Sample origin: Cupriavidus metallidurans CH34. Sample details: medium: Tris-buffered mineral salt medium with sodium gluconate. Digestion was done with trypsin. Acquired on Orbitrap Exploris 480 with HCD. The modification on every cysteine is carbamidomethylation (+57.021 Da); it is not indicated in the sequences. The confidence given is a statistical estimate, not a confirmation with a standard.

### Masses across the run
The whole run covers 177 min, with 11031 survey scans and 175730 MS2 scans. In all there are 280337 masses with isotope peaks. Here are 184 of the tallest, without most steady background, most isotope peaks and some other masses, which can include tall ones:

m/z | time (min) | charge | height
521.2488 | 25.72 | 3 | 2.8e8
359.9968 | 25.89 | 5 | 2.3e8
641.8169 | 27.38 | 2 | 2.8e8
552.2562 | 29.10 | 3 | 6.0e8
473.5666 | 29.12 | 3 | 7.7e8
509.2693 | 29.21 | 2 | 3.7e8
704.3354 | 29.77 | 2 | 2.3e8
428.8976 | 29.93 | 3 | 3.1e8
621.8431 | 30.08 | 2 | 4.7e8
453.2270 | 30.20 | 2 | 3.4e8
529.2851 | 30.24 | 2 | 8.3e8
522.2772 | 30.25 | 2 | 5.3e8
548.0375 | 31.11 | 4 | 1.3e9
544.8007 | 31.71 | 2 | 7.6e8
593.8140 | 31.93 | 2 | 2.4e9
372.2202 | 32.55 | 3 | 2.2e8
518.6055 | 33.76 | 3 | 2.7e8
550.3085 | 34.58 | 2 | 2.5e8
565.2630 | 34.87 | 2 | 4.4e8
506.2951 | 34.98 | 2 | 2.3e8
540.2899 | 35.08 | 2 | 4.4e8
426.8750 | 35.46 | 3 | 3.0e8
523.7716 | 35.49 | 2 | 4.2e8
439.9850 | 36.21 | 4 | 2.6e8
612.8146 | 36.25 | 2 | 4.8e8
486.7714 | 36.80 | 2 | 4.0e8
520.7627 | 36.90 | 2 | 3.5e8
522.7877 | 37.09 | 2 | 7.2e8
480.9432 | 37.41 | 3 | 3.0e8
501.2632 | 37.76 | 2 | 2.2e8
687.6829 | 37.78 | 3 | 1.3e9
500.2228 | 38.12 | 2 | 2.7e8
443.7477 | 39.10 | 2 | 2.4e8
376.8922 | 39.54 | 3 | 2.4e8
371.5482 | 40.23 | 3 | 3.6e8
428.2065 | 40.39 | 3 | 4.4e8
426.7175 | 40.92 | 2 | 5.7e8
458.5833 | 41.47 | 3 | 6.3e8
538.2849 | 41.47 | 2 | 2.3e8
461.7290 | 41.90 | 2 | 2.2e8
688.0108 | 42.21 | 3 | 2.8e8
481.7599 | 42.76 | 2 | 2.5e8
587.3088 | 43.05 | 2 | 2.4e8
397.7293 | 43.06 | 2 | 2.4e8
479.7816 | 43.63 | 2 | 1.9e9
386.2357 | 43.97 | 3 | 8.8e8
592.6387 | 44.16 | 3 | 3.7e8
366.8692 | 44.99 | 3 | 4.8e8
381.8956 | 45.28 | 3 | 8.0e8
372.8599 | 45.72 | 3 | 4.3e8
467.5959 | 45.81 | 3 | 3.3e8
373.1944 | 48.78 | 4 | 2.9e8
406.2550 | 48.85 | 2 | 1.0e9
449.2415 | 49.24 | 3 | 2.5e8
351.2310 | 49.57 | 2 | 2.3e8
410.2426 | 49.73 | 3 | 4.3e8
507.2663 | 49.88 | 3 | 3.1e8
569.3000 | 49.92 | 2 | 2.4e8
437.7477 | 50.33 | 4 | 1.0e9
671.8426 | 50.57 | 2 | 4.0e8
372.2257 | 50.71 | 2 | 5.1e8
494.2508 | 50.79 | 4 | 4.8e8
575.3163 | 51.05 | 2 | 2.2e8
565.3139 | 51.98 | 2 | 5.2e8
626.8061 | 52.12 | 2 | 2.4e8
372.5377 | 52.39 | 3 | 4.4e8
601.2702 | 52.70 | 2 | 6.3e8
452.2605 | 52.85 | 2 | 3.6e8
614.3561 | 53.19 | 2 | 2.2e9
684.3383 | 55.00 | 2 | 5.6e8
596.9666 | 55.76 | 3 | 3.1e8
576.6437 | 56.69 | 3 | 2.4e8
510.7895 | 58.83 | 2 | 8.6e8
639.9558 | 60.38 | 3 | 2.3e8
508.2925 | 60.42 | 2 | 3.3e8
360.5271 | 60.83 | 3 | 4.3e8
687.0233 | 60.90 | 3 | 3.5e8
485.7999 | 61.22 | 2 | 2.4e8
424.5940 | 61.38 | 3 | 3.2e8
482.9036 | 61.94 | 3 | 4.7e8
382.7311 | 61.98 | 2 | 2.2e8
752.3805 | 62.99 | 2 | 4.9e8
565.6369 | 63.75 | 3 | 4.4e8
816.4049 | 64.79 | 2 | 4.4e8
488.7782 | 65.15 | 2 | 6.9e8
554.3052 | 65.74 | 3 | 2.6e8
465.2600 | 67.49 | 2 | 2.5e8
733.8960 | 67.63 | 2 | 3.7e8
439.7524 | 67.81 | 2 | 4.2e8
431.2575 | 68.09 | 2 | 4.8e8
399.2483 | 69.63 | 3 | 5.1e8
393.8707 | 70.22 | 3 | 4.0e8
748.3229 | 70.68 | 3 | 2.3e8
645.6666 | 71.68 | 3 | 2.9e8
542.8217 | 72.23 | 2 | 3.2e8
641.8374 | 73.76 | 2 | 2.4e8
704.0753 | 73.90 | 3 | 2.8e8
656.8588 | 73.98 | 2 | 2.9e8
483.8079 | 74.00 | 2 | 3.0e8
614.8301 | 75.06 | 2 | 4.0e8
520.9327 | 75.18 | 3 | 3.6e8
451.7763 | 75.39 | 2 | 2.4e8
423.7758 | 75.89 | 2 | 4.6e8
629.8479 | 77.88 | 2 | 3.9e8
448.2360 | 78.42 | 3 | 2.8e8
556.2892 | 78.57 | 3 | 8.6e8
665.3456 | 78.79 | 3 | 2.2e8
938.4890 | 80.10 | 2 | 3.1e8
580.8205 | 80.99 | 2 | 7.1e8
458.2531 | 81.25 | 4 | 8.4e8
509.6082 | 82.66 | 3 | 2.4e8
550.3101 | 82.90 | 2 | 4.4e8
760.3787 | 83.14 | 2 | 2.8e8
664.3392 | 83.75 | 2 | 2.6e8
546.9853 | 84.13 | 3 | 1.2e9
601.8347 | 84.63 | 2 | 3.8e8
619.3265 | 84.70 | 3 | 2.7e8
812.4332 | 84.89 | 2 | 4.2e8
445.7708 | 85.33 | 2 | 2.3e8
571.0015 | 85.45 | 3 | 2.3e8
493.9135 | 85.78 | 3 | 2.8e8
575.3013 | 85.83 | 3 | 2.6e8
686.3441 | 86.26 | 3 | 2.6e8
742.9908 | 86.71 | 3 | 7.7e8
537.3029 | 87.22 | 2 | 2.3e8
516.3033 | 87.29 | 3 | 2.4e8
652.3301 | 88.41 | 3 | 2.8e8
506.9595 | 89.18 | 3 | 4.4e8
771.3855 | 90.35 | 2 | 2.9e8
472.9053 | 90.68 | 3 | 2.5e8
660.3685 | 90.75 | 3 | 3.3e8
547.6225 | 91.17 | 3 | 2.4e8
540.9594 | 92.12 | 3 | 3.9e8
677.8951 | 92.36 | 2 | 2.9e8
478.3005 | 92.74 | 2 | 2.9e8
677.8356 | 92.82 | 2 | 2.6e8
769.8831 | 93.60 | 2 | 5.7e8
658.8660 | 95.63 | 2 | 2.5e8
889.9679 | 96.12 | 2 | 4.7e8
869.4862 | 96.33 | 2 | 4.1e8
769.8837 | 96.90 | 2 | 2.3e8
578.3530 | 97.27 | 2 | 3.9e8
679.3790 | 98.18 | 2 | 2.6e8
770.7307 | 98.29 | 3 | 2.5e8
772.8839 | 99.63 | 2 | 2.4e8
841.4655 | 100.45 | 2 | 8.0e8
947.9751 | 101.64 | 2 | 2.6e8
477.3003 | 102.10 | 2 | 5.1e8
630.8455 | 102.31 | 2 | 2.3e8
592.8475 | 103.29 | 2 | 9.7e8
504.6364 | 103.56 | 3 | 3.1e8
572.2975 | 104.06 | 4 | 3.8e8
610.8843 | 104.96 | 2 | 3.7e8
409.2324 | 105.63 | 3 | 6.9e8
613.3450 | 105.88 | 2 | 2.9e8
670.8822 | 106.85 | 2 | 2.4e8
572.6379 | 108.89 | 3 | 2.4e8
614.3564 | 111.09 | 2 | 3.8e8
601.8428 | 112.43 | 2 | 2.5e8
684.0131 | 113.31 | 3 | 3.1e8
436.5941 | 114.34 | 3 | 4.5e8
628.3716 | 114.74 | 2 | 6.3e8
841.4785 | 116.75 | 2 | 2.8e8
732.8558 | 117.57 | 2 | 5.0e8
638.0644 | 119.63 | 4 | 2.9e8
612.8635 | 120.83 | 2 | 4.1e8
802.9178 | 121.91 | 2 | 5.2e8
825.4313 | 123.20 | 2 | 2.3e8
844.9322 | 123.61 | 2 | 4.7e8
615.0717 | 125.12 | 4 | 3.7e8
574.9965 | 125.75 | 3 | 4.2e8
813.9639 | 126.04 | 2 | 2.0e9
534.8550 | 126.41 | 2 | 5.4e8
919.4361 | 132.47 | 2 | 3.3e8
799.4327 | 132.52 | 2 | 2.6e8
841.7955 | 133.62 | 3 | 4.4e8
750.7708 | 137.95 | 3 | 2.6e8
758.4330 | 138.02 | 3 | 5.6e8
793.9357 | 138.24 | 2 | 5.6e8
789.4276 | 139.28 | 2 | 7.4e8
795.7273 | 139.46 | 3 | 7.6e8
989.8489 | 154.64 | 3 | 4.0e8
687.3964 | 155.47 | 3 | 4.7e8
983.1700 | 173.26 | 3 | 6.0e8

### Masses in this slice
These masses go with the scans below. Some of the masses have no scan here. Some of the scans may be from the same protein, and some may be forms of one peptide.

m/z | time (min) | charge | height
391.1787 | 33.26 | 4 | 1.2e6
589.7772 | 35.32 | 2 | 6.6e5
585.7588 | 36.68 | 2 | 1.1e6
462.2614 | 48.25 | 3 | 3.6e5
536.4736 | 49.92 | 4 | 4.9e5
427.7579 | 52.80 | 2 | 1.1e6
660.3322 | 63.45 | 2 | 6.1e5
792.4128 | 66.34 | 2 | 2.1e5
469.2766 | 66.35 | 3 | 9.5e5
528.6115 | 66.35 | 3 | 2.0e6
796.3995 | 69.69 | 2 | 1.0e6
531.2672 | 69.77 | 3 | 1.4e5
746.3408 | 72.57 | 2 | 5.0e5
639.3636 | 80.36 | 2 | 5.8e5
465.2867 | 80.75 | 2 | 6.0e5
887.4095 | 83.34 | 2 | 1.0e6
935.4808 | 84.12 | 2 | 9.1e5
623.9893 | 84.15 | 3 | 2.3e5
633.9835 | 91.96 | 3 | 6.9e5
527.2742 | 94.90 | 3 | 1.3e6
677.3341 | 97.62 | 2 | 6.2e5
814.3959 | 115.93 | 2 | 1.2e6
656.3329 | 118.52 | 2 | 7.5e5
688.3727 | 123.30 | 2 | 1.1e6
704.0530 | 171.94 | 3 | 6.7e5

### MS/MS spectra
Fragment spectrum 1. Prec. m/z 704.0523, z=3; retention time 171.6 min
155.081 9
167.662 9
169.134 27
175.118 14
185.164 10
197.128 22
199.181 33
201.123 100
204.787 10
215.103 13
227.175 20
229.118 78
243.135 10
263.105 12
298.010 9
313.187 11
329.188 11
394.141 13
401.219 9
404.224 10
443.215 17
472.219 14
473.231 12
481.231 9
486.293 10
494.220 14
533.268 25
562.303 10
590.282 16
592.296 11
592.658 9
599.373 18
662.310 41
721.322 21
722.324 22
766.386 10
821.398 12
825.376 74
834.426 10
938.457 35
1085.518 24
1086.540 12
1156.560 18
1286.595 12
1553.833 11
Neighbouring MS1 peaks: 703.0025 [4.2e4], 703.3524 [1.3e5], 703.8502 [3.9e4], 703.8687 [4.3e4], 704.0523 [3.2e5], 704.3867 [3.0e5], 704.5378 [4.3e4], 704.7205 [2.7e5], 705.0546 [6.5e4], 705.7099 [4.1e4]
Matches:
  ILATSLLIEAFLYEEQTR, almost certain
Protein: Fe-S oxidoreductase FAD/FMN-containing dehydrogenase oxidoreductase protein (Rmet_0367, Q1LRH3)
Explained peaks:
175.118	y1
199.181	a2
227.175	b2
404.224	y3
486.293	b5
533.268	y4
599.373	b6
662.310	y5
825.376	y6
938.457	y7
1085.518	y8
1156.560	y9

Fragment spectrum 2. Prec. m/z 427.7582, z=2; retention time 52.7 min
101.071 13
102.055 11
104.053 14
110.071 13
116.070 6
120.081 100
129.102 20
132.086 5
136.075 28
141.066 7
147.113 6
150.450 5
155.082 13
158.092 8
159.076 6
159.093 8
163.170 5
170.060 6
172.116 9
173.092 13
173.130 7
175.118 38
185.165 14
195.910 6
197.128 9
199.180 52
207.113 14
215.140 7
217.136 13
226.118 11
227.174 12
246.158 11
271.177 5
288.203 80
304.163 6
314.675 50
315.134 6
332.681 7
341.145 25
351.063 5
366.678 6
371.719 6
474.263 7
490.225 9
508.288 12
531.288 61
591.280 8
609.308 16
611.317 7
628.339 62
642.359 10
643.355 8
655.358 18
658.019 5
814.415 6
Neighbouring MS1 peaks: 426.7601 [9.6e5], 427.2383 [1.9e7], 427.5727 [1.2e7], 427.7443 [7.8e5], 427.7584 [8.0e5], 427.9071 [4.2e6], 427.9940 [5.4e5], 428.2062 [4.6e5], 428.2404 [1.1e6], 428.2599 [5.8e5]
Matches:
  LLPGADLR, highly likely
Protein: Fe-S oxidoreductase FAD/FMN-containing dehydrogenase oxidoreductase protein (Rmet_0367, Q1LRH3)
Explained peaks:
155.082	int(PG)
158.092	y1-NH3
175.118	y1
199.180	a2
226.118	int(PGA)
227.174	b2
271.177	y2-NH3
288.203	y2
314.675	y6++
341.145	int(PGAD)
474.263	y4
531.288	y5
611.317	y6-NH3
628.339	y6

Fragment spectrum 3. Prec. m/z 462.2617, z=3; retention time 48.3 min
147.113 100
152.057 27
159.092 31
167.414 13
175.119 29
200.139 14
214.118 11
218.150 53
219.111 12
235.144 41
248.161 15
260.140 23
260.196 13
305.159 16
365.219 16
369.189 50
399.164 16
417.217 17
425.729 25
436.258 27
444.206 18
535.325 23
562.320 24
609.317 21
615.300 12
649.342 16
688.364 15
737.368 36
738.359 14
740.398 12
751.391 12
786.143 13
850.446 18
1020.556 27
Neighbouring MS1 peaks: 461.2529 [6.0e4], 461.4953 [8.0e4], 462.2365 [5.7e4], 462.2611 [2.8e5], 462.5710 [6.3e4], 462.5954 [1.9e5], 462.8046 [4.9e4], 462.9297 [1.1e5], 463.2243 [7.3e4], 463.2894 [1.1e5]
Matches:
  SHRVEQLVAFAK, almost certain
Protein: Fe-S oxidoreductase FAD/FMN-containing dehydrogenase oxidoreductase protein (Rmet_0367, Q1LRH3)
Explained peaks:
147.113	y1
200.139	y2-H2O
218.150	y2
219.111	int(AF)
305.159	b5++
365.219	y3
369.189	b6++
417.217	b7-NH3++
425.729	b7++
436.258	y4
535.325	y5
609.317	b5
737.368	b6
850.446	b7
1020.556	b9

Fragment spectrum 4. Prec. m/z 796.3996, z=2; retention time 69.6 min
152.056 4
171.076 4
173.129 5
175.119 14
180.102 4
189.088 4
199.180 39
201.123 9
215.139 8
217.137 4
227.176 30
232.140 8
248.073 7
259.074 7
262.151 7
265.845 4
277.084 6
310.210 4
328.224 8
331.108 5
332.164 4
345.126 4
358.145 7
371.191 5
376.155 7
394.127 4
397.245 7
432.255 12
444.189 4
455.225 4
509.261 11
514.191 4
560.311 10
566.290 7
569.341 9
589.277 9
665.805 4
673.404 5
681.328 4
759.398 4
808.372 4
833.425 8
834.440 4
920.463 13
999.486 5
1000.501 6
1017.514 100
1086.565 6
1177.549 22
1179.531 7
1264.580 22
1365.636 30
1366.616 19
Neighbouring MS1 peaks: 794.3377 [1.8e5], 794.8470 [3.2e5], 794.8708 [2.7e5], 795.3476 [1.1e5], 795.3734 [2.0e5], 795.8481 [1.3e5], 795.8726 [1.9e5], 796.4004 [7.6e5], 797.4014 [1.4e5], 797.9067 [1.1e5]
Matches:
  ILTSCPSCLQGLSR, almost certain
Protein: Fe-S oxidoreductase FAD/FMN-containing dehydrogenase oxidoreductase protein (Rmet_0367, Q1LRH3)
Explained peaks:
171.076	int(TS-H2O)
173.129	int(LS-CO)
175.119	y1
189.088	int(TS)
199.180	a2
201.123	int(LS)
215.139	int(LT)
227.176	b2
262.151	y2
310.210	b3-H2O
328.224	b3
345.126	int(SCP)
397.245	b4-H2O
432.255	y4
509.261	y9++
560.311	y5
589.277	y10++
673.404	y6
833.425	y7
920.463	y8
1000.501	y9-NH3
1017.514	y9
1177.549	y10
1264.580	y11
1365.636	y12

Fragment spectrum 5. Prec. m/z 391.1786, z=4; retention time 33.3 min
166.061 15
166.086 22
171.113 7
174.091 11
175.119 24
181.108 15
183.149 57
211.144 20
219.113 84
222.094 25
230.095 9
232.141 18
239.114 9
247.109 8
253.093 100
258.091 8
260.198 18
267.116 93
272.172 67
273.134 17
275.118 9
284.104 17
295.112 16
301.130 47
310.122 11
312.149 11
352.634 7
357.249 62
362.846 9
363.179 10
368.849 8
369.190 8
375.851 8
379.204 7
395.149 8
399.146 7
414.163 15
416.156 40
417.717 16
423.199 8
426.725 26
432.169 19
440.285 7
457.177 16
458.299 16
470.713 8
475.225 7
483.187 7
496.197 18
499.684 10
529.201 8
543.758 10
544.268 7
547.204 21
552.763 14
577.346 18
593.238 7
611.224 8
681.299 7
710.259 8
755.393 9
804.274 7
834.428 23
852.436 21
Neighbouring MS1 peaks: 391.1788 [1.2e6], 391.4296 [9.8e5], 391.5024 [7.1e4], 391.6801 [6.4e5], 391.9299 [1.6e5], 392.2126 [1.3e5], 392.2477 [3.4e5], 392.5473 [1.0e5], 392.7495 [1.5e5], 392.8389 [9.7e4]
Matches:
  YMYHDPCHTPIK, almost certain
Protein: Fe-S oxidoreductase FAD/FMN-containing dehydrogenase oxidoreductase protein (Rmet_0367, Q1LRH3)
Explained peaks:
260.198	y2
267.116	a2
295.112	b2
357.249	y3
368.849	y9+++
369.190	y6-H2O++
395.149	b6-H2O++
399.146	int(CHT)
416.156	int(YHD)
417.717	y7-H2O++
423.199	y10+++
426.725	y7++
432.169	int(MYH)
440.285	y4-H2O
458.299	y4
475.225	y8-H2O++
496.197	int(PCHT)
543.758	y9-H2O++
552.763	y9++
577.346	y5-H2O
710.259	b5
755.393	y6
834.428	y7-H2O
852.436	y7

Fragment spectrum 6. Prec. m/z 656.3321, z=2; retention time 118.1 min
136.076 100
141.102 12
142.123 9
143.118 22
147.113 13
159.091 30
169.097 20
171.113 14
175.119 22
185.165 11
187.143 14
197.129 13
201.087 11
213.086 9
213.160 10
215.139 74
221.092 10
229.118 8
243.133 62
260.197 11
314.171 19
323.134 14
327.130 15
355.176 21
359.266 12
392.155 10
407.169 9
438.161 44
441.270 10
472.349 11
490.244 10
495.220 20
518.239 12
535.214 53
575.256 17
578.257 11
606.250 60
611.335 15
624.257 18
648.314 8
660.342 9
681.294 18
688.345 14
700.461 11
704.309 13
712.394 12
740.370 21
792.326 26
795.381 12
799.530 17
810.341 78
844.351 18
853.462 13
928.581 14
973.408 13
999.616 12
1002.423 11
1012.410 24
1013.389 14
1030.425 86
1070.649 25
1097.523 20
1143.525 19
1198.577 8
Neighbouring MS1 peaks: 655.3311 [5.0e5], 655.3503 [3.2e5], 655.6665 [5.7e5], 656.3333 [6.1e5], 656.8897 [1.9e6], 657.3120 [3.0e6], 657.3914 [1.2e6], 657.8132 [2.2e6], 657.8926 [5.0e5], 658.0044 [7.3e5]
Matches:
  LTDELEAFFAR, highly likely
Protein: Fe-S oxidoreductase FAD/FMN-containing dehydrogenase oxidoreductase protein (Rmet_0367, Q1LRH3)
Explained peaks:
175.119	y1
187.143	a2
197.129	b2-H2O
215.139	b2
740.370	y6
853.462	y7
1097.523	y9
1198.577	y10
Looks chimeric with: LEAAEVDLLVLK (2+, m/z 656.89): y1 147.113, b2 243.133, y2 260.197, b3 314.171, y3 359.266, y4 472.349, y6 700.461, y7 799.530, y10 1070.649

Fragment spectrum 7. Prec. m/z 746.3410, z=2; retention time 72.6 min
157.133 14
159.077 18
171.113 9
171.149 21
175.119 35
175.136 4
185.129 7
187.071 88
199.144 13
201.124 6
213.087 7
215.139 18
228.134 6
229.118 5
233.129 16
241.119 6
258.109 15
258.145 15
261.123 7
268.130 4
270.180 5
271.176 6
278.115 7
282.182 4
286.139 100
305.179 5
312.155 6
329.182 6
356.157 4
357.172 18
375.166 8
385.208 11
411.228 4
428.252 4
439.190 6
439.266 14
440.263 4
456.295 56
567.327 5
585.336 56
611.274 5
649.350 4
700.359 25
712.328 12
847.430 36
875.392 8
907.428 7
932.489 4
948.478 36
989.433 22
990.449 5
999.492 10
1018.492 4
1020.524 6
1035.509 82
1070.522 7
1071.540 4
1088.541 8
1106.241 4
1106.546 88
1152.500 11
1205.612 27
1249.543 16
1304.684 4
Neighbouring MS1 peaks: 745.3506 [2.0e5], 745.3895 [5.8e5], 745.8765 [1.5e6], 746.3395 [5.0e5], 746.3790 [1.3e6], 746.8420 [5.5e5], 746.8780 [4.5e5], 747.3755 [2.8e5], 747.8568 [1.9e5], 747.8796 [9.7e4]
Matches:
  EIPYNYTSFSDR, highly likely
Protein: Fe-S oxidoreductase FAD/FMN-containing dehydrogenase oxidoreductase protein (Rmet_0367, Q1LRH3)
Explained peaks:
175.119	y1
215.139	a2
611.274	y5
712.328	y6
875.392	y7
989.433	y8
1152.500	y9
1249.543	y10
Looks chimeric with: GEVVASTFDEPAIR (2+, m/z 745.88): b2 187.071, b3 286.139, b4 385.208, y4 456.295, y5 585.336, y6 700.359, y7 847.430, y8 948.478, y9 1035.509, y10 1106.546, y11 1205.612, y12 1304.684

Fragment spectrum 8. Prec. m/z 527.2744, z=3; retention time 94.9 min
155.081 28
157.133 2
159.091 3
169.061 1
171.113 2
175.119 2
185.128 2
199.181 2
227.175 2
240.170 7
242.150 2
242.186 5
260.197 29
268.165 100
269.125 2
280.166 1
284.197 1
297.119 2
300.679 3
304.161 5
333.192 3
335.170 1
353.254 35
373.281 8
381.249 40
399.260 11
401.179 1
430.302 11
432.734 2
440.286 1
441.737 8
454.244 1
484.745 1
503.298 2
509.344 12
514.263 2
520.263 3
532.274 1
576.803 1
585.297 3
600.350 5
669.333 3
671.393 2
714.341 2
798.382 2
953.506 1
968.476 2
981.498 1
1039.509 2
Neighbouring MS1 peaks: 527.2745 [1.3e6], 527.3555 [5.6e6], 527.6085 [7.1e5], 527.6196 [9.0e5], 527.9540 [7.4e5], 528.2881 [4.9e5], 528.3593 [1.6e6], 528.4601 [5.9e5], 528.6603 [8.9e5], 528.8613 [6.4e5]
Matches:
  EGGAILAGLEHLDER, highly likely
Protein: Fe-S oxidoreductase FAD/FMN-containing dehydrogenase oxidoreductase protein (Rmet_0367, Q1LRH3)
Explained peaks:
169.061	b2-H2O
175.119	y1
297.119	b4-H2O
304.161	y2
335.170	y5++
401.179	y3-H2O
484.745	y8++
514.263	y4-H2O
520.263	y9++
532.274	y4
576.803	y10++
669.333	y5
798.382	y6
968.476	y8
1039.509	y9

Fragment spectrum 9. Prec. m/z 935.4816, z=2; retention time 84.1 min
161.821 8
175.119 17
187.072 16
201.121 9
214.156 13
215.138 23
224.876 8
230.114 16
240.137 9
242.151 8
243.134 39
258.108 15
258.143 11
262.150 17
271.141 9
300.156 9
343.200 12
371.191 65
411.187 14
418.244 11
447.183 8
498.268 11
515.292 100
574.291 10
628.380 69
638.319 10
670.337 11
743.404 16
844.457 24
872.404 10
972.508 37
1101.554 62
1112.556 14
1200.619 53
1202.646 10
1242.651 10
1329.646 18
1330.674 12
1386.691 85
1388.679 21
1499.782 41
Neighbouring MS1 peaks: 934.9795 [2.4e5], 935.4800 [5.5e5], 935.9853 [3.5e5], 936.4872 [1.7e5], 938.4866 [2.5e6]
Matches:
  LEQLGEVEQTDLPGVSR, almost certain
Protein: Fe-S oxidoreductase FAD/FMN-containing dehydrogenase oxidoreductase protein (Rmet_0367, Q1LRH3)
Explained peaks:
175.119	y1
187.072	int(GE)
214.156	int(QL-CO)
215.138	a2
230.114	int(QT)
242.151	int(QL)
243.134	b2
258.108	int(EQ)
262.150	y2
300.156	int(LGE)
343.200	a3
371.191	b3
418.244	y4
498.268	y5-NH3
515.292	y5
628.380	y6
670.337	b6
743.404	y7
844.457	y8
972.508	y9
1101.554	y10
1200.619	y11
1329.646	y12
1386.691	y13
1499.782	y14

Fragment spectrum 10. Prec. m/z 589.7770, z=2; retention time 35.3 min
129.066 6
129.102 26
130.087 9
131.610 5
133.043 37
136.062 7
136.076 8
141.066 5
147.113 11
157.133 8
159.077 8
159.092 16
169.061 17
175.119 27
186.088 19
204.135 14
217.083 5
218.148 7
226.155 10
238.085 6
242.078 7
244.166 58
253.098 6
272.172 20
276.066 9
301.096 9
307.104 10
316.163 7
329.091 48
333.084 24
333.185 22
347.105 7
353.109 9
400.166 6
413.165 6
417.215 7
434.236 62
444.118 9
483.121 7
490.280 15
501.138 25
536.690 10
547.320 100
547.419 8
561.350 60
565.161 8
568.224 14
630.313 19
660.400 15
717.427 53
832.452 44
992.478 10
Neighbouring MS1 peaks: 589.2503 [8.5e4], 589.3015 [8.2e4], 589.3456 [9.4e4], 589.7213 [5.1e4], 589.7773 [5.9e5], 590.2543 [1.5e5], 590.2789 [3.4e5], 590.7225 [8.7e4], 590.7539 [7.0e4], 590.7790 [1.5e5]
Matches:
  EGCDGIITSAR, almost certain
Protein: Fe-S oxidoreductase FAD/FMN-containing dehydrogenase oxidoreductase protein (Rmet_0367, Q1LRH3)
Explained peaks:
133.043	Imm-C(cam)
159.077	a2
169.061	b2-H2O
175.119	y1
276.066	int(CD)
316.163	y3-NH3
329.091	b3-H2O
333.084	int(GCD)
333.185	y3
347.105	b3
417.215	y4-NH3
434.236	y4
444.118	b4-H2O
501.138	b5-H2O
547.320	y5
660.400	y6
717.427	y7
832.452	y8
992.478	y9

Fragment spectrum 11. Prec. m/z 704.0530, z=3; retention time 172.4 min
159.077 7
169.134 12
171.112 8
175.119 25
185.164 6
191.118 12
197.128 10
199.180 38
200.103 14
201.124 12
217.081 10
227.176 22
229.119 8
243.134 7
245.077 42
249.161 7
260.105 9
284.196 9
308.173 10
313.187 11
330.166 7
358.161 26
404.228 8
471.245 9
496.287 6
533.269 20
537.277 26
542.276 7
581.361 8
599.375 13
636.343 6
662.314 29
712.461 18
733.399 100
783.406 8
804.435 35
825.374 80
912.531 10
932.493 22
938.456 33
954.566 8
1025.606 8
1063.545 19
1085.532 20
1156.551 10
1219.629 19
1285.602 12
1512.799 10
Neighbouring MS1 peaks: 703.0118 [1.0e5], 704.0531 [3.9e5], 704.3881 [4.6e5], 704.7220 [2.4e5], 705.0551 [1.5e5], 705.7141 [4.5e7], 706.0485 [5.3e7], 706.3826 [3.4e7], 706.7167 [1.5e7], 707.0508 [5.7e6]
Same precursor as scan 1. The peaks in common include scan 1's y1, y3, y4, y5, y6, y7, y8 and y9.
Matches:
  ILATSLLIEAFLYEEQTR, almost certain
Protein: Fe-S oxidoreductase FAD/FMN-containing dehydrogenase oxidoreductase protein (Rmet_0367, Q1LRH3)
Explained peaks:
175.119	y1
199.180	a2
201.124	int(SL)
227.176	b2
243.134	int(IE)
404.228	y3
533.269	y4
581.361	b6-H2O
599.375	b6
662.314	y5
712.461	b7
825.374	y6
938.456	y7
1085.532	y8
1156.551	y9
1285.602	y10

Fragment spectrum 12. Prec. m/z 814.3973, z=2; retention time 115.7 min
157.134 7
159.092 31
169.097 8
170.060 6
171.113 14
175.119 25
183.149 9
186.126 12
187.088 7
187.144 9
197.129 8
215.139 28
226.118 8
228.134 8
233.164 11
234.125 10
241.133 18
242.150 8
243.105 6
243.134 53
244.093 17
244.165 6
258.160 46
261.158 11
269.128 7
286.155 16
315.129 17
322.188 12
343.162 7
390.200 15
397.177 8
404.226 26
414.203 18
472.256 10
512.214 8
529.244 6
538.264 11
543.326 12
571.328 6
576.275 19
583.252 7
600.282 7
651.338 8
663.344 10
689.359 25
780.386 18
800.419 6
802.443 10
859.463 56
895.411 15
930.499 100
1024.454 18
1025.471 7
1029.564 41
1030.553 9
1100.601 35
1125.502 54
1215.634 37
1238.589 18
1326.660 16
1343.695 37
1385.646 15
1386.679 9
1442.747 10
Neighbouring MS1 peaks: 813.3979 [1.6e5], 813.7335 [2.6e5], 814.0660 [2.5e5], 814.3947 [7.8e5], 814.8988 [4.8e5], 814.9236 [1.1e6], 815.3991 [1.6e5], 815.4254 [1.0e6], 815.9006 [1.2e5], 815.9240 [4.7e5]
Matches:
  LEFLTEDEISEFR, almost certain
Protein: Fe-S oxidoreductase FAD/FMN-containing dehydrogenase oxidoreductase protein (Rmet_0367, Q1LRH3)
Explained peaks:
175.119	y1
215.139	a2
243.134	b2
322.188	y2
390.200	b3
538.264	y4
651.338	y5
780.386	y6
895.411	y7
1024.454	y8
1125.502	y9
1238.589	y10
1385.646	y11
Looks chimeric with: WVQDAVAGLLGDTAGR (2+, m/z 814.92): b2 286.155, y4 404.226, y6 576.275, y7 689.359, y8 802.443, y9 859.463, y10 930.499, y11 1029.564, y12 1100.601, y13 1215.634, b13 1326.660, y14 1343.695, y15 1442.747

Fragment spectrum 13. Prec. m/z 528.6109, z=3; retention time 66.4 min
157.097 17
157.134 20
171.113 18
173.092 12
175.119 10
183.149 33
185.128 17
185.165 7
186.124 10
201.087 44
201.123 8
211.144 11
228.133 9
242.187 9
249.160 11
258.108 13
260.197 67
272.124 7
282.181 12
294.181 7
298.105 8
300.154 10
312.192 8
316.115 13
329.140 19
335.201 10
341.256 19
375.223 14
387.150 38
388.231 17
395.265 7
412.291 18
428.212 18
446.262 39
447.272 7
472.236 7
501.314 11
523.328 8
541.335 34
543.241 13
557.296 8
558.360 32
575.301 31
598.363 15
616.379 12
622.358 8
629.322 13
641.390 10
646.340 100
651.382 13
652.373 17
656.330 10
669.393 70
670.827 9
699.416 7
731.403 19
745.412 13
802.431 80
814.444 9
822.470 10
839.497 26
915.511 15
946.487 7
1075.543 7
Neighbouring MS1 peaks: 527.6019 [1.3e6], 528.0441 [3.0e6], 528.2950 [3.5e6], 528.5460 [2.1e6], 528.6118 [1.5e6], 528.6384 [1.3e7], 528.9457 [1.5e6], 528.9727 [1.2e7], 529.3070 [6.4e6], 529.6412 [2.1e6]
Matches:
  YLQDHLDTPLAAAR, highly likely
Protein: Fe-S oxidoreductase FAD/FMN-containing dehydrogenase oxidoreductase protein (Rmet_0367, Q1LRH3)
Explained peaks:
175.119	y1
249.160	a2
388.231	y4
501.314	y5
598.363	y6
699.416	y7
814.444	y8
Looks chimeric with: KIVAEQLGVAEADIK (3+, m/z 528.64): b2 242.187, y2 260.197, b3 341.256, y3 375.223, b4 412.291, y4 446.262, b5 541.335, y5 575.301, y6 646.340, b6 669.393, y7 745.412, y8 802.431, b8 839.497, y9 915.511

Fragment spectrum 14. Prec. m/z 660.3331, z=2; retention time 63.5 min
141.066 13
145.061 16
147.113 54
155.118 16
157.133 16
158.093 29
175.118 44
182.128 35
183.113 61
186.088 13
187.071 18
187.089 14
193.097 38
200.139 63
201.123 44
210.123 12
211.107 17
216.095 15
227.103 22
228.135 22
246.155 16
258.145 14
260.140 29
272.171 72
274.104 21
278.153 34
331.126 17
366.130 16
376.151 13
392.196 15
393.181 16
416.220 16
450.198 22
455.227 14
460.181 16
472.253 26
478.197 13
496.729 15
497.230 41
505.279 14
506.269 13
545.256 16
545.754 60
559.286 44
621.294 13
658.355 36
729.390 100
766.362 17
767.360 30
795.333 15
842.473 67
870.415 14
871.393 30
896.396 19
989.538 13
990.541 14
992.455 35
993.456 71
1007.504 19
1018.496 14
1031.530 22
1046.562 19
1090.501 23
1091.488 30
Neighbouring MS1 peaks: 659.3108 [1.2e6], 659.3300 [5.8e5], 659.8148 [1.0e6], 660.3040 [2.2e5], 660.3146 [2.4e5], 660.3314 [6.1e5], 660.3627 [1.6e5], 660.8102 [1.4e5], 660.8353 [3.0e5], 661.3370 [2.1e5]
Matches:
  SGEGFIAVSPEAR, almost certain
Protein: Fe-S oxidoreductase FAD/FMN-containing dehydrogenase oxidoreductase protein (Rmet_0367, Q1LRH3)
Explained peaks:
145.061	b2
158.093	y1-NH3
175.118	y1
246.155	y2
258.145	int(AVS)
274.104	b3
331.126	b4
450.198	a5
455.227	y4-NH3
460.181	b5-H2O
472.253	y4
478.197	b5
559.286	y5
658.355	y6
729.390	y7
842.473	y8
989.538	y9
990.541	y9 isotope
1046.562	y10

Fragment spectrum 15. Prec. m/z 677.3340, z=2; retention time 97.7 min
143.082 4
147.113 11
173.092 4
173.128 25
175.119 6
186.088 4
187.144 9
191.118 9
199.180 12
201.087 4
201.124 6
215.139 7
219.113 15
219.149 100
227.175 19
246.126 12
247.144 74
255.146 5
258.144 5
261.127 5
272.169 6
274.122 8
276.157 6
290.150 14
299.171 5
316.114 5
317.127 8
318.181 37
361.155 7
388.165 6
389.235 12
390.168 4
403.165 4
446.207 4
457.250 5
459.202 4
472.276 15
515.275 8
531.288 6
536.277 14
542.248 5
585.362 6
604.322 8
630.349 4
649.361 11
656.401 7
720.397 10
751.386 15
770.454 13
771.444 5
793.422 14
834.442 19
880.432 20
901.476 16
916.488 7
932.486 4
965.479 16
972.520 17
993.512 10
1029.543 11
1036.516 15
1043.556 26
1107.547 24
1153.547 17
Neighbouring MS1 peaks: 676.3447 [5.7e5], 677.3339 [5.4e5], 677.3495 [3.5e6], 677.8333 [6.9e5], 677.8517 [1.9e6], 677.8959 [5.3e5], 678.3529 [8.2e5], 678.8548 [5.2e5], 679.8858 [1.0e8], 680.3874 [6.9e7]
Matches:
  TVCLEFFGQPR, almost certain
Protein: Fe-S oxidoreductase FAD/FMN-containing dehydrogenase oxidoreductase protein (Rmet_0367, Q1LRH3)
Explained peaks:
173.128	a2
175.119	y1
201.124	b2
255.146	y2-NH3
272.169	y2
361.155	b3
457.250	y4
604.322	y5
751.386	y6
880.432	y7
993.512	y8
1153.547	y9
Looks chimeric with: VFAAMNALM[Oxidation]LEK (2+, m/z 677.35): y1 147.113, b2 247.144, y2 276.157, b3 318.181, y4 536.277, y5 649.361, y6 720.397, y7 834.442, y8 965.479, y9 1036.516

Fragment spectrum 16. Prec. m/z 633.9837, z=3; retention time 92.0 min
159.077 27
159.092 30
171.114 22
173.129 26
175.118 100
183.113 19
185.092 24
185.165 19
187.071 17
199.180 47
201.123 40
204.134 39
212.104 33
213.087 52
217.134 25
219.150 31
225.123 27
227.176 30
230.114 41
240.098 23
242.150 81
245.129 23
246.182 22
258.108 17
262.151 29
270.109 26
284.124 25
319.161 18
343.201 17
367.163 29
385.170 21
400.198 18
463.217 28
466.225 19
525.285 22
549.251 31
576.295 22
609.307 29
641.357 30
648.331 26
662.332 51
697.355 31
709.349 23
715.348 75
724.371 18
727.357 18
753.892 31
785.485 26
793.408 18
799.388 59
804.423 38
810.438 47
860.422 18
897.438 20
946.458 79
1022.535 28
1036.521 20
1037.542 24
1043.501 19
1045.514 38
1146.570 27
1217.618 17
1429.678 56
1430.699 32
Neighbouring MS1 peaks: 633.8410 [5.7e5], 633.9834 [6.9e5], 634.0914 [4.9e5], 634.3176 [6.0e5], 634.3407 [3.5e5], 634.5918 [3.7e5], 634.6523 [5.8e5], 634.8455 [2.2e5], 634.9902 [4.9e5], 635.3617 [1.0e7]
Matches:
  LQTQPDATVFHLMQDR, almost certain
Protein: Fe-S oxidoreductase FAD/FMN-containing dehydrogenase oxidoreductase protein (Rmet_0367, Q1LRH3)
Explained peaks:
175.118	y1
225.123	b2-NH3
242.150	b2
284.124	int(PDA)
343.201	b3
385.170	int(PDAT)
400.198	y6++
549.251	y4
609.307	y10++
662.332	y5
715.348	y12++
799.388	y6
946.458	y7
1045.514	y8
1146.570	y9
1217.618	y10
1429.678	y12

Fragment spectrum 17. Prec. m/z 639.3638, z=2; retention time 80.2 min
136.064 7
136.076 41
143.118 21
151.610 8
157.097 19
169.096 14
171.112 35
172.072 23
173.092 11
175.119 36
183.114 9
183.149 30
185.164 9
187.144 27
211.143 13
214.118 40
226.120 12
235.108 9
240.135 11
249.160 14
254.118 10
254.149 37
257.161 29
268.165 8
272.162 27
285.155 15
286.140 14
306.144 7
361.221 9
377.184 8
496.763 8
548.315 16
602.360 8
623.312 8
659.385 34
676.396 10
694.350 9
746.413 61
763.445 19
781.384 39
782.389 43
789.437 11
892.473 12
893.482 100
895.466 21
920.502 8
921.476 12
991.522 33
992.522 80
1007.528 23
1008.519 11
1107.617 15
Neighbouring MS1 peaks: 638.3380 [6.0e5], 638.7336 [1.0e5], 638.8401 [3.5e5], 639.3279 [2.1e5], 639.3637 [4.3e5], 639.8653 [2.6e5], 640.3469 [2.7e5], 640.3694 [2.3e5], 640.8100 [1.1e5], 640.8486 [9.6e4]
Matches:
  VATIFSGAGVVTR, almost certain
Protein: Fe-S oxidoreductase FAD/FMN-containing dehydrogenase oxidoreductase protein (Rmet_0367, Q1LRH3)
Explained peaks:
143.118	a2
171.112	b2
175.119	y1
254.149	b3-H2O
272.162	b3
602.360	y6
659.385	y7
746.413	y8
893.482	y9
1107.617	y11
Looks chimeric with: VGGAPLSAFDSVR (2+, m/z 638.34): b2 157.097, b3 214.118, b4 285.155, y3 361.221, y5 623.312, y6 694.350, y7 781.384, y9 991.522

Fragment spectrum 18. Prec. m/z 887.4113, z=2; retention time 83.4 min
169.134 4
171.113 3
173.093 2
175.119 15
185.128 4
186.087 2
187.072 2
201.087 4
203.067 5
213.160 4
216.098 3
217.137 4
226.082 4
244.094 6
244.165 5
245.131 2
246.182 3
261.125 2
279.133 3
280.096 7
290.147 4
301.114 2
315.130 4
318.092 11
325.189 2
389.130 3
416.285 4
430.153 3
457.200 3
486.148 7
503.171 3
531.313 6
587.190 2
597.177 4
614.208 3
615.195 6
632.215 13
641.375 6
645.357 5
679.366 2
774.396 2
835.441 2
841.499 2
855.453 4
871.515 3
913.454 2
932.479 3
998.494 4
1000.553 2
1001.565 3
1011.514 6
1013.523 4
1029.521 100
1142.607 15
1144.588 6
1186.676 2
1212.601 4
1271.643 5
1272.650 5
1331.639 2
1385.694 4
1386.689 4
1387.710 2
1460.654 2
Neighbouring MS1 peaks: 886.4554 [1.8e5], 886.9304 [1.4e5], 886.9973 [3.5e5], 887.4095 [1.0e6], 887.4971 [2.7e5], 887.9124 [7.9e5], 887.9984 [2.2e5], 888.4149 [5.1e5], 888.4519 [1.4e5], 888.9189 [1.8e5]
Matches:
  SDDANEIPSAELLEDR, almost certain
Protein: Fe-S oxidoreductase FAD/FMN-containing dehydrogenase oxidoreductase protein (Rmet_0367, Q1LRH3)
Explained peaks:
173.093	int(AE-CO)
175.119	y1
186.087	int(AN)
187.072	int(DA)
201.087	int(AE)
203.067	b2
216.098	int(NE-CO)
226.082	int(NE-H2O)
244.094	int(NE)
290.147	y2
301.114	int(DAN)
315.130	int(ANE)
318.092	b3
389.130	b4
430.153	int(DANE)
486.148	b5-NH3
503.171	b5
614.208	b6-H2O
615.195	b6-NH3
632.215	b6
645.357	y5
774.396	y6
932.479	y8
1011.514	y9-H2O
1029.521	y9
1142.607	y10
1271.643	y11
1272.650	y11 isotope
1385.694	y12
1386.689	y12 isotope

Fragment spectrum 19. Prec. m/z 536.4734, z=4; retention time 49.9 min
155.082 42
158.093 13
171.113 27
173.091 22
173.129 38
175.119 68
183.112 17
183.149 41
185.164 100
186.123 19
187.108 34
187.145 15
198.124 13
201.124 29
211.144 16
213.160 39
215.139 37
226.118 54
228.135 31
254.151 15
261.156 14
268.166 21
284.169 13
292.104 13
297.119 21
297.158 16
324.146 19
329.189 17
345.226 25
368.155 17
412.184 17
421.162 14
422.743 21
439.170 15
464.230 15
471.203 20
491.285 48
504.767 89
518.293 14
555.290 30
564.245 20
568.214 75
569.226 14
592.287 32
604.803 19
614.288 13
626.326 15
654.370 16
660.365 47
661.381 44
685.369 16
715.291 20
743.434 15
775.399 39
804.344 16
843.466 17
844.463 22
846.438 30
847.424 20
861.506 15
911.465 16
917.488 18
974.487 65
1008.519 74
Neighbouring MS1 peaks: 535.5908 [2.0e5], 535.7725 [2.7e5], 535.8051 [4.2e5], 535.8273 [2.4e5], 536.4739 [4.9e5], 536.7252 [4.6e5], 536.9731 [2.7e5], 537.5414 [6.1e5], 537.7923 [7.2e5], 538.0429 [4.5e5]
Matches:
  HWDEFSDVADHCTVCHK, highly likely
Protein: Fe-S oxidoreductase FAD/FMN-containing dehydrogenase oxidoreductase protein (Rmet_0367, Q1LRH3)
Explained peaks:
284.169	y2
324.146	b2
421.162	b3-H2O
439.170	b3
471.203	y7++
564.245	y9++
568.214	b4
715.291	b5
804.344	y6

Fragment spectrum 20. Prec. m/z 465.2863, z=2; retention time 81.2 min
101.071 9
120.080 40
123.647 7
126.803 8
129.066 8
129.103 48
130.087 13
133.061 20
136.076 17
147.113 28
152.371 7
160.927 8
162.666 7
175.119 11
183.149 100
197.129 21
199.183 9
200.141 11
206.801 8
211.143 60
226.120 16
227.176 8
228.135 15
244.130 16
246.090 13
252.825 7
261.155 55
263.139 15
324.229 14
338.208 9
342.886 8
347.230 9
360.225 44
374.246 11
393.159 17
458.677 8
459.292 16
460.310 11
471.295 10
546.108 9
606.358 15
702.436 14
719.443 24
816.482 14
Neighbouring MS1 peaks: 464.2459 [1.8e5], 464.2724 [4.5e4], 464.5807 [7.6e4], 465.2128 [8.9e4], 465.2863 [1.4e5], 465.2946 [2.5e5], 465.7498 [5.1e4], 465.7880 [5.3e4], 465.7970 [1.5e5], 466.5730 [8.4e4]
Matches:
  INIELSIK, highly likely
Protein: Fe-S oxidoreductase FAD/FMN-containing dehydrogenase oxidoreductase protein (Rmet_0367, Q1LRH3)
Explained peaks:
129.103	y1-H2O
130.087	y1-NH3
147.113	y1
200.141	a2
228.135	b2
347.230	y3
460.310	y4
702.436	y6
816.482	y7

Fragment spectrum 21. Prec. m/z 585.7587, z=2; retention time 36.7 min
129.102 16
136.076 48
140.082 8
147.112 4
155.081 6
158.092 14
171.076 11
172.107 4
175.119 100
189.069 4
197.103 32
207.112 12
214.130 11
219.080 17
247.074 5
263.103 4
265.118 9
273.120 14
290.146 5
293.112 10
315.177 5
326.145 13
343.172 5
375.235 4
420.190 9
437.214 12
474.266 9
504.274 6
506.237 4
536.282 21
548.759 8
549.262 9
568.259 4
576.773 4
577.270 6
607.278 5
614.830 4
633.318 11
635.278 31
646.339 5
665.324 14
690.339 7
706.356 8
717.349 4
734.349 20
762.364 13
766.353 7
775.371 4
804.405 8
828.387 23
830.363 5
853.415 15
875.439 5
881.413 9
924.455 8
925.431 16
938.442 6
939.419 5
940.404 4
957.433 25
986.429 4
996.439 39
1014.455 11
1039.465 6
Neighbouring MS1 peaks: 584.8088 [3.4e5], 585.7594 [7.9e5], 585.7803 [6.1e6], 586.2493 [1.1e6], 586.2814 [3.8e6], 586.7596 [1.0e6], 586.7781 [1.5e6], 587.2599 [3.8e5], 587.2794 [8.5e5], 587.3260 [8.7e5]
Matches:
  MGEYTDGIER, almost certain
Protein: Fe-S oxidoreductase FAD/FMN-containing dehydrogenase oxidoreductase protein (Rmet_0367, Q1LRH3)
Explained peaks:
136.076	Imm-Y
158.092	y1-NH3
175.119	y1
189.069	b2
474.266	y4
690.339	y6
1039.465	y9

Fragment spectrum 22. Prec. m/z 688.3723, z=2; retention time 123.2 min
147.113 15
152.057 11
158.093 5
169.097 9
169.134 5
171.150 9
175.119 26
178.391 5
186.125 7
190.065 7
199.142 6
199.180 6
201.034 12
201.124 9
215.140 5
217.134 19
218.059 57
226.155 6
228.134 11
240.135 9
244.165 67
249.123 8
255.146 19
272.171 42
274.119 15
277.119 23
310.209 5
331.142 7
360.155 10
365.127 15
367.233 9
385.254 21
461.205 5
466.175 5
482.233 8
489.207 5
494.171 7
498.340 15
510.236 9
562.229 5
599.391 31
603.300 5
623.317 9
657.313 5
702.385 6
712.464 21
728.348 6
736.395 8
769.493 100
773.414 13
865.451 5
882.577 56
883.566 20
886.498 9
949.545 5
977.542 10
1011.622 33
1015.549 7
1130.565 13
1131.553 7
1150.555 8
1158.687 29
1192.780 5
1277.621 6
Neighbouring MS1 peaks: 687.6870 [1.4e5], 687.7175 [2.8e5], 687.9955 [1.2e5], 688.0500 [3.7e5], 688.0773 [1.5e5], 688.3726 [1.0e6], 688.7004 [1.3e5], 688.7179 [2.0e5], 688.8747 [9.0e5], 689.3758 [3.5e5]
Matches:
  GCFELGLTIIPR, almost certain
Protein: Fe-S oxidoreductase FAD/FMN-containing dehydrogenase oxidoreductase protein (Rmet_0367, Q1LRH3)
Explained peaks:
158.093	y1-NH3
175.119	y1
190.065	a2
215.140	int(LT)
218.059	b2
249.123	int(FE-CO)
255.146	y2-NH3
272.171	y2
277.119	int(FE)
365.127	b3
385.254	y3
466.175	a4
494.171	b4
498.340	y4
599.391	y5
712.464	y6
769.493	y7
882.577	y8
1011.622	y9
1158.687	y10

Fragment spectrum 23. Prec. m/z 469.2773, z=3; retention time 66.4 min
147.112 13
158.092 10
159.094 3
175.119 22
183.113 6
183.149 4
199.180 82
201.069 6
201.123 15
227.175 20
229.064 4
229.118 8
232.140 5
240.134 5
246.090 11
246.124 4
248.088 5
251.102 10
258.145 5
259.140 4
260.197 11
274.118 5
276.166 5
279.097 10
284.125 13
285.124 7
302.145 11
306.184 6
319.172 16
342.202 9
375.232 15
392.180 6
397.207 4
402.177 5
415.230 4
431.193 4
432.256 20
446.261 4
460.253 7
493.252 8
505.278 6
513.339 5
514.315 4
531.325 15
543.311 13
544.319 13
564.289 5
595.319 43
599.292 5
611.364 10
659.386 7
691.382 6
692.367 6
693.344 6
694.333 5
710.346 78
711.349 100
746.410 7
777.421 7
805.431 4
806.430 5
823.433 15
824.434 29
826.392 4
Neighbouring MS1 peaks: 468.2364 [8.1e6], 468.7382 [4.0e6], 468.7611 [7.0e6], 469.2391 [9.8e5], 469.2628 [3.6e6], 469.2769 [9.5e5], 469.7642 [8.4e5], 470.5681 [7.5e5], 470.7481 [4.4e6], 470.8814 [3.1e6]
Against scan 17, this peptide measures about 128.10 Da heavier. The peaks in common include scan 17's y1, y7 and y8.
Matches:
  KVATIFSGAGVVTR, highly likely
Protein: Fe-S oxidoreductase FAD/FMN-containing dehydrogenase oxidoreductase protein (Rmet_0367, Q1LRH3)
Explained peaks:
158.092	y1-NH3
175.119	y1
259.140	y2-NH3
276.166	y2
375.232	y3
513.339	b5
531.325	y5
659.386	y7
746.410	y8
Looks chimeric with: LLDYLSGR (2+, m/z 468.76): b2 227.175, y2 232.140, y3 319.172, b3 342.202, y4 432.256, y5 595.319, y6 710.346, y7 823.433

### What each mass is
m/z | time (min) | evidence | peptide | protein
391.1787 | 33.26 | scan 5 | YMYHDPCHTPIK | Fe-S oxidoreductase FAD/FMN-containing dehydrogenase oxidoreductase protein (Q1LRH3)
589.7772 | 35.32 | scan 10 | EGCDGIITSAR | Fe-S oxidoreductase FAD/FMN-containing dehydrogenase oxidoreductase protein (Q1LRH3)
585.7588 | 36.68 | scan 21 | MGEYTDGIER | Fe-S oxidoreductase FAD/FMN-containing dehydrogenase oxidoreductase protein (Q1LRH3)
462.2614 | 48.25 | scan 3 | SHRVEQLVAFAK | Fe-S oxidoreductase FAD/FMN-containing dehydrogenase oxidoreductase protein (Q1LRH3)
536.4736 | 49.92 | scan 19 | HWDEFSDVADHCTVCHK | Fe-S oxidoreductase FAD/FMN-containing dehydrogenase oxidoreductase protein (Q1LRH3)
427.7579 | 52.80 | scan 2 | LLPGADLR | Fe-S oxidoreductase FAD/FMN-containing dehydrogenase oxidoreductase protein (Q1LRH3)
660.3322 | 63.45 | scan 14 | SGEGFIAVSPEAR | Fe-S oxidoreductase FAD/FMN-containing dehydrogenase oxidoreductase protein (Q1LRH3)
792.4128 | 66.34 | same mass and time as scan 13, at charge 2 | YLQDHLDTPLAAAR | Fe-S oxidoreductase FAD/FMN-containing dehydrogenase oxidoreductase protein (Q1LRH3)
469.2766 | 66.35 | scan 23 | KVATIFSGAGVVTR | Fe-S oxidoreductase FAD/FMN-containing dehydrogenase oxidoreductase protein (Q1LRH3)
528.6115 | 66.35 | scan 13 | YLQDHLDTPLAAAR | Fe-S oxidoreductase FAD/FMN-containing dehydrogenase oxidoreductase protein (Q1LRH3)
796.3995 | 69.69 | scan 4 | ILTSCPSCLQGLSR | Fe-S oxidoreductase FAD/FMN-containing dehydrogenase oxidoreductase protein (Q1LRH3)
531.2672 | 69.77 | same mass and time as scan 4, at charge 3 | ILTSCPSCLQGLSR | Fe-S oxidoreductase FAD/FMN-containing dehydrogenase oxidoreductase protein (Q1LRH3)
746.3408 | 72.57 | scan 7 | EIPYNYTSFSDR | Fe-S oxidoreductase FAD/FMN-containing dehydrogenase oxidoreductase protein (Q1LRH3)
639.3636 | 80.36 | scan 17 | VATIFSGAGVVTR | Fe-S oxidoreductase FAD/FMN-containing dehydrogenase oxidoreductase protein (Q1LRH3)
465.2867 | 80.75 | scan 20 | INIELSIK | Fe-S oxidoreductase FAD/FMN-containing dehydrogenase oxidoreductase protein (Q1LRH3)
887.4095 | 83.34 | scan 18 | SDDANEIPSAELLEDR | Fe-S oxidoreductase FAD/FMN-containing dehydrogenase oxidoreductase protein (Q1LRH3)
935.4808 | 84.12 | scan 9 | LEQLGEVEQTDLPGVSR | Fe-S oxidoreductase FAD/FMN-containing dehydrogenase oxidoreductase protein (Q1LRH3)
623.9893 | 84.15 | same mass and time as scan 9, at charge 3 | LEQLGEVEQTDLPGVSR | Fe-S oxidoreductase FAD/FMN-containing dehydrogenase oxidoreductase protein (Q1LRH3)
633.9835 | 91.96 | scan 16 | LQTQPDATVFHLMQDR | Fe-S oxidoreductase FAD/FMN-containing dehydrogenase oxidoreductase protein (Q1LRH3)
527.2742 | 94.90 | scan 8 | EGGAILAGLEHLDER | Fe-S oxidoreductase FAD/FMN-containing dehydrogenase oxidoreductase protein (Q1LRH3)
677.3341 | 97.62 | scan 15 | TVCLEFFGQPR | Fe-S oxidoreductase FAD/FMN-containing dehydrogenase oxidoreductase protein (Q1LRH3)
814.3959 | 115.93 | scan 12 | LEFLTEDEISEFR | Fe-S oxidoreductase FAD/FMN-containing dehydrogenase oxidoreductase protein (Q1LRH3)
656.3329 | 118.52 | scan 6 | LTDELEAFFAR | Fe-S oxidoreductase FAD/FMN-containing dehydrogenase oxidoreductase protein (Q1LRH3)
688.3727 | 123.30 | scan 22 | GCFELGLTIIPR | Fe-S oxidoreductase FAD/FMN-containing dehydrogenase oxidoreductase protein (Q1LRH3)
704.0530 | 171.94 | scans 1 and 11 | ILATSLLIEAFLYEEQTR | Fe-S oxidoreductase FAD/FMN-containing dehydrogenase oxidoreductase protein (Q1LRH3)

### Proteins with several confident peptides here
- Scans 1, 2, 3, 4, 5, 6, 7, 8, 9, 10, 11, 12, 13, 14, 15, 16, 17, 18, 19, 20, 21, 22 and 23: 22 peptides of Fe-S oxidoreductase FAD/FMN-containing dehydrogenase oxidoreductase protein (Rmet_0367, Q1LRH3). These scans cover residues 22-33, 125-136, 209-220, 245-275, 407-417, 429-439, 459-473, 521-533, 566-583, 588-598, 606-621, 638-651, 670-685, 786-798, 815-822, 881-898, 905-921, 1186-1197 and 1268-1281 of its 1324 residues.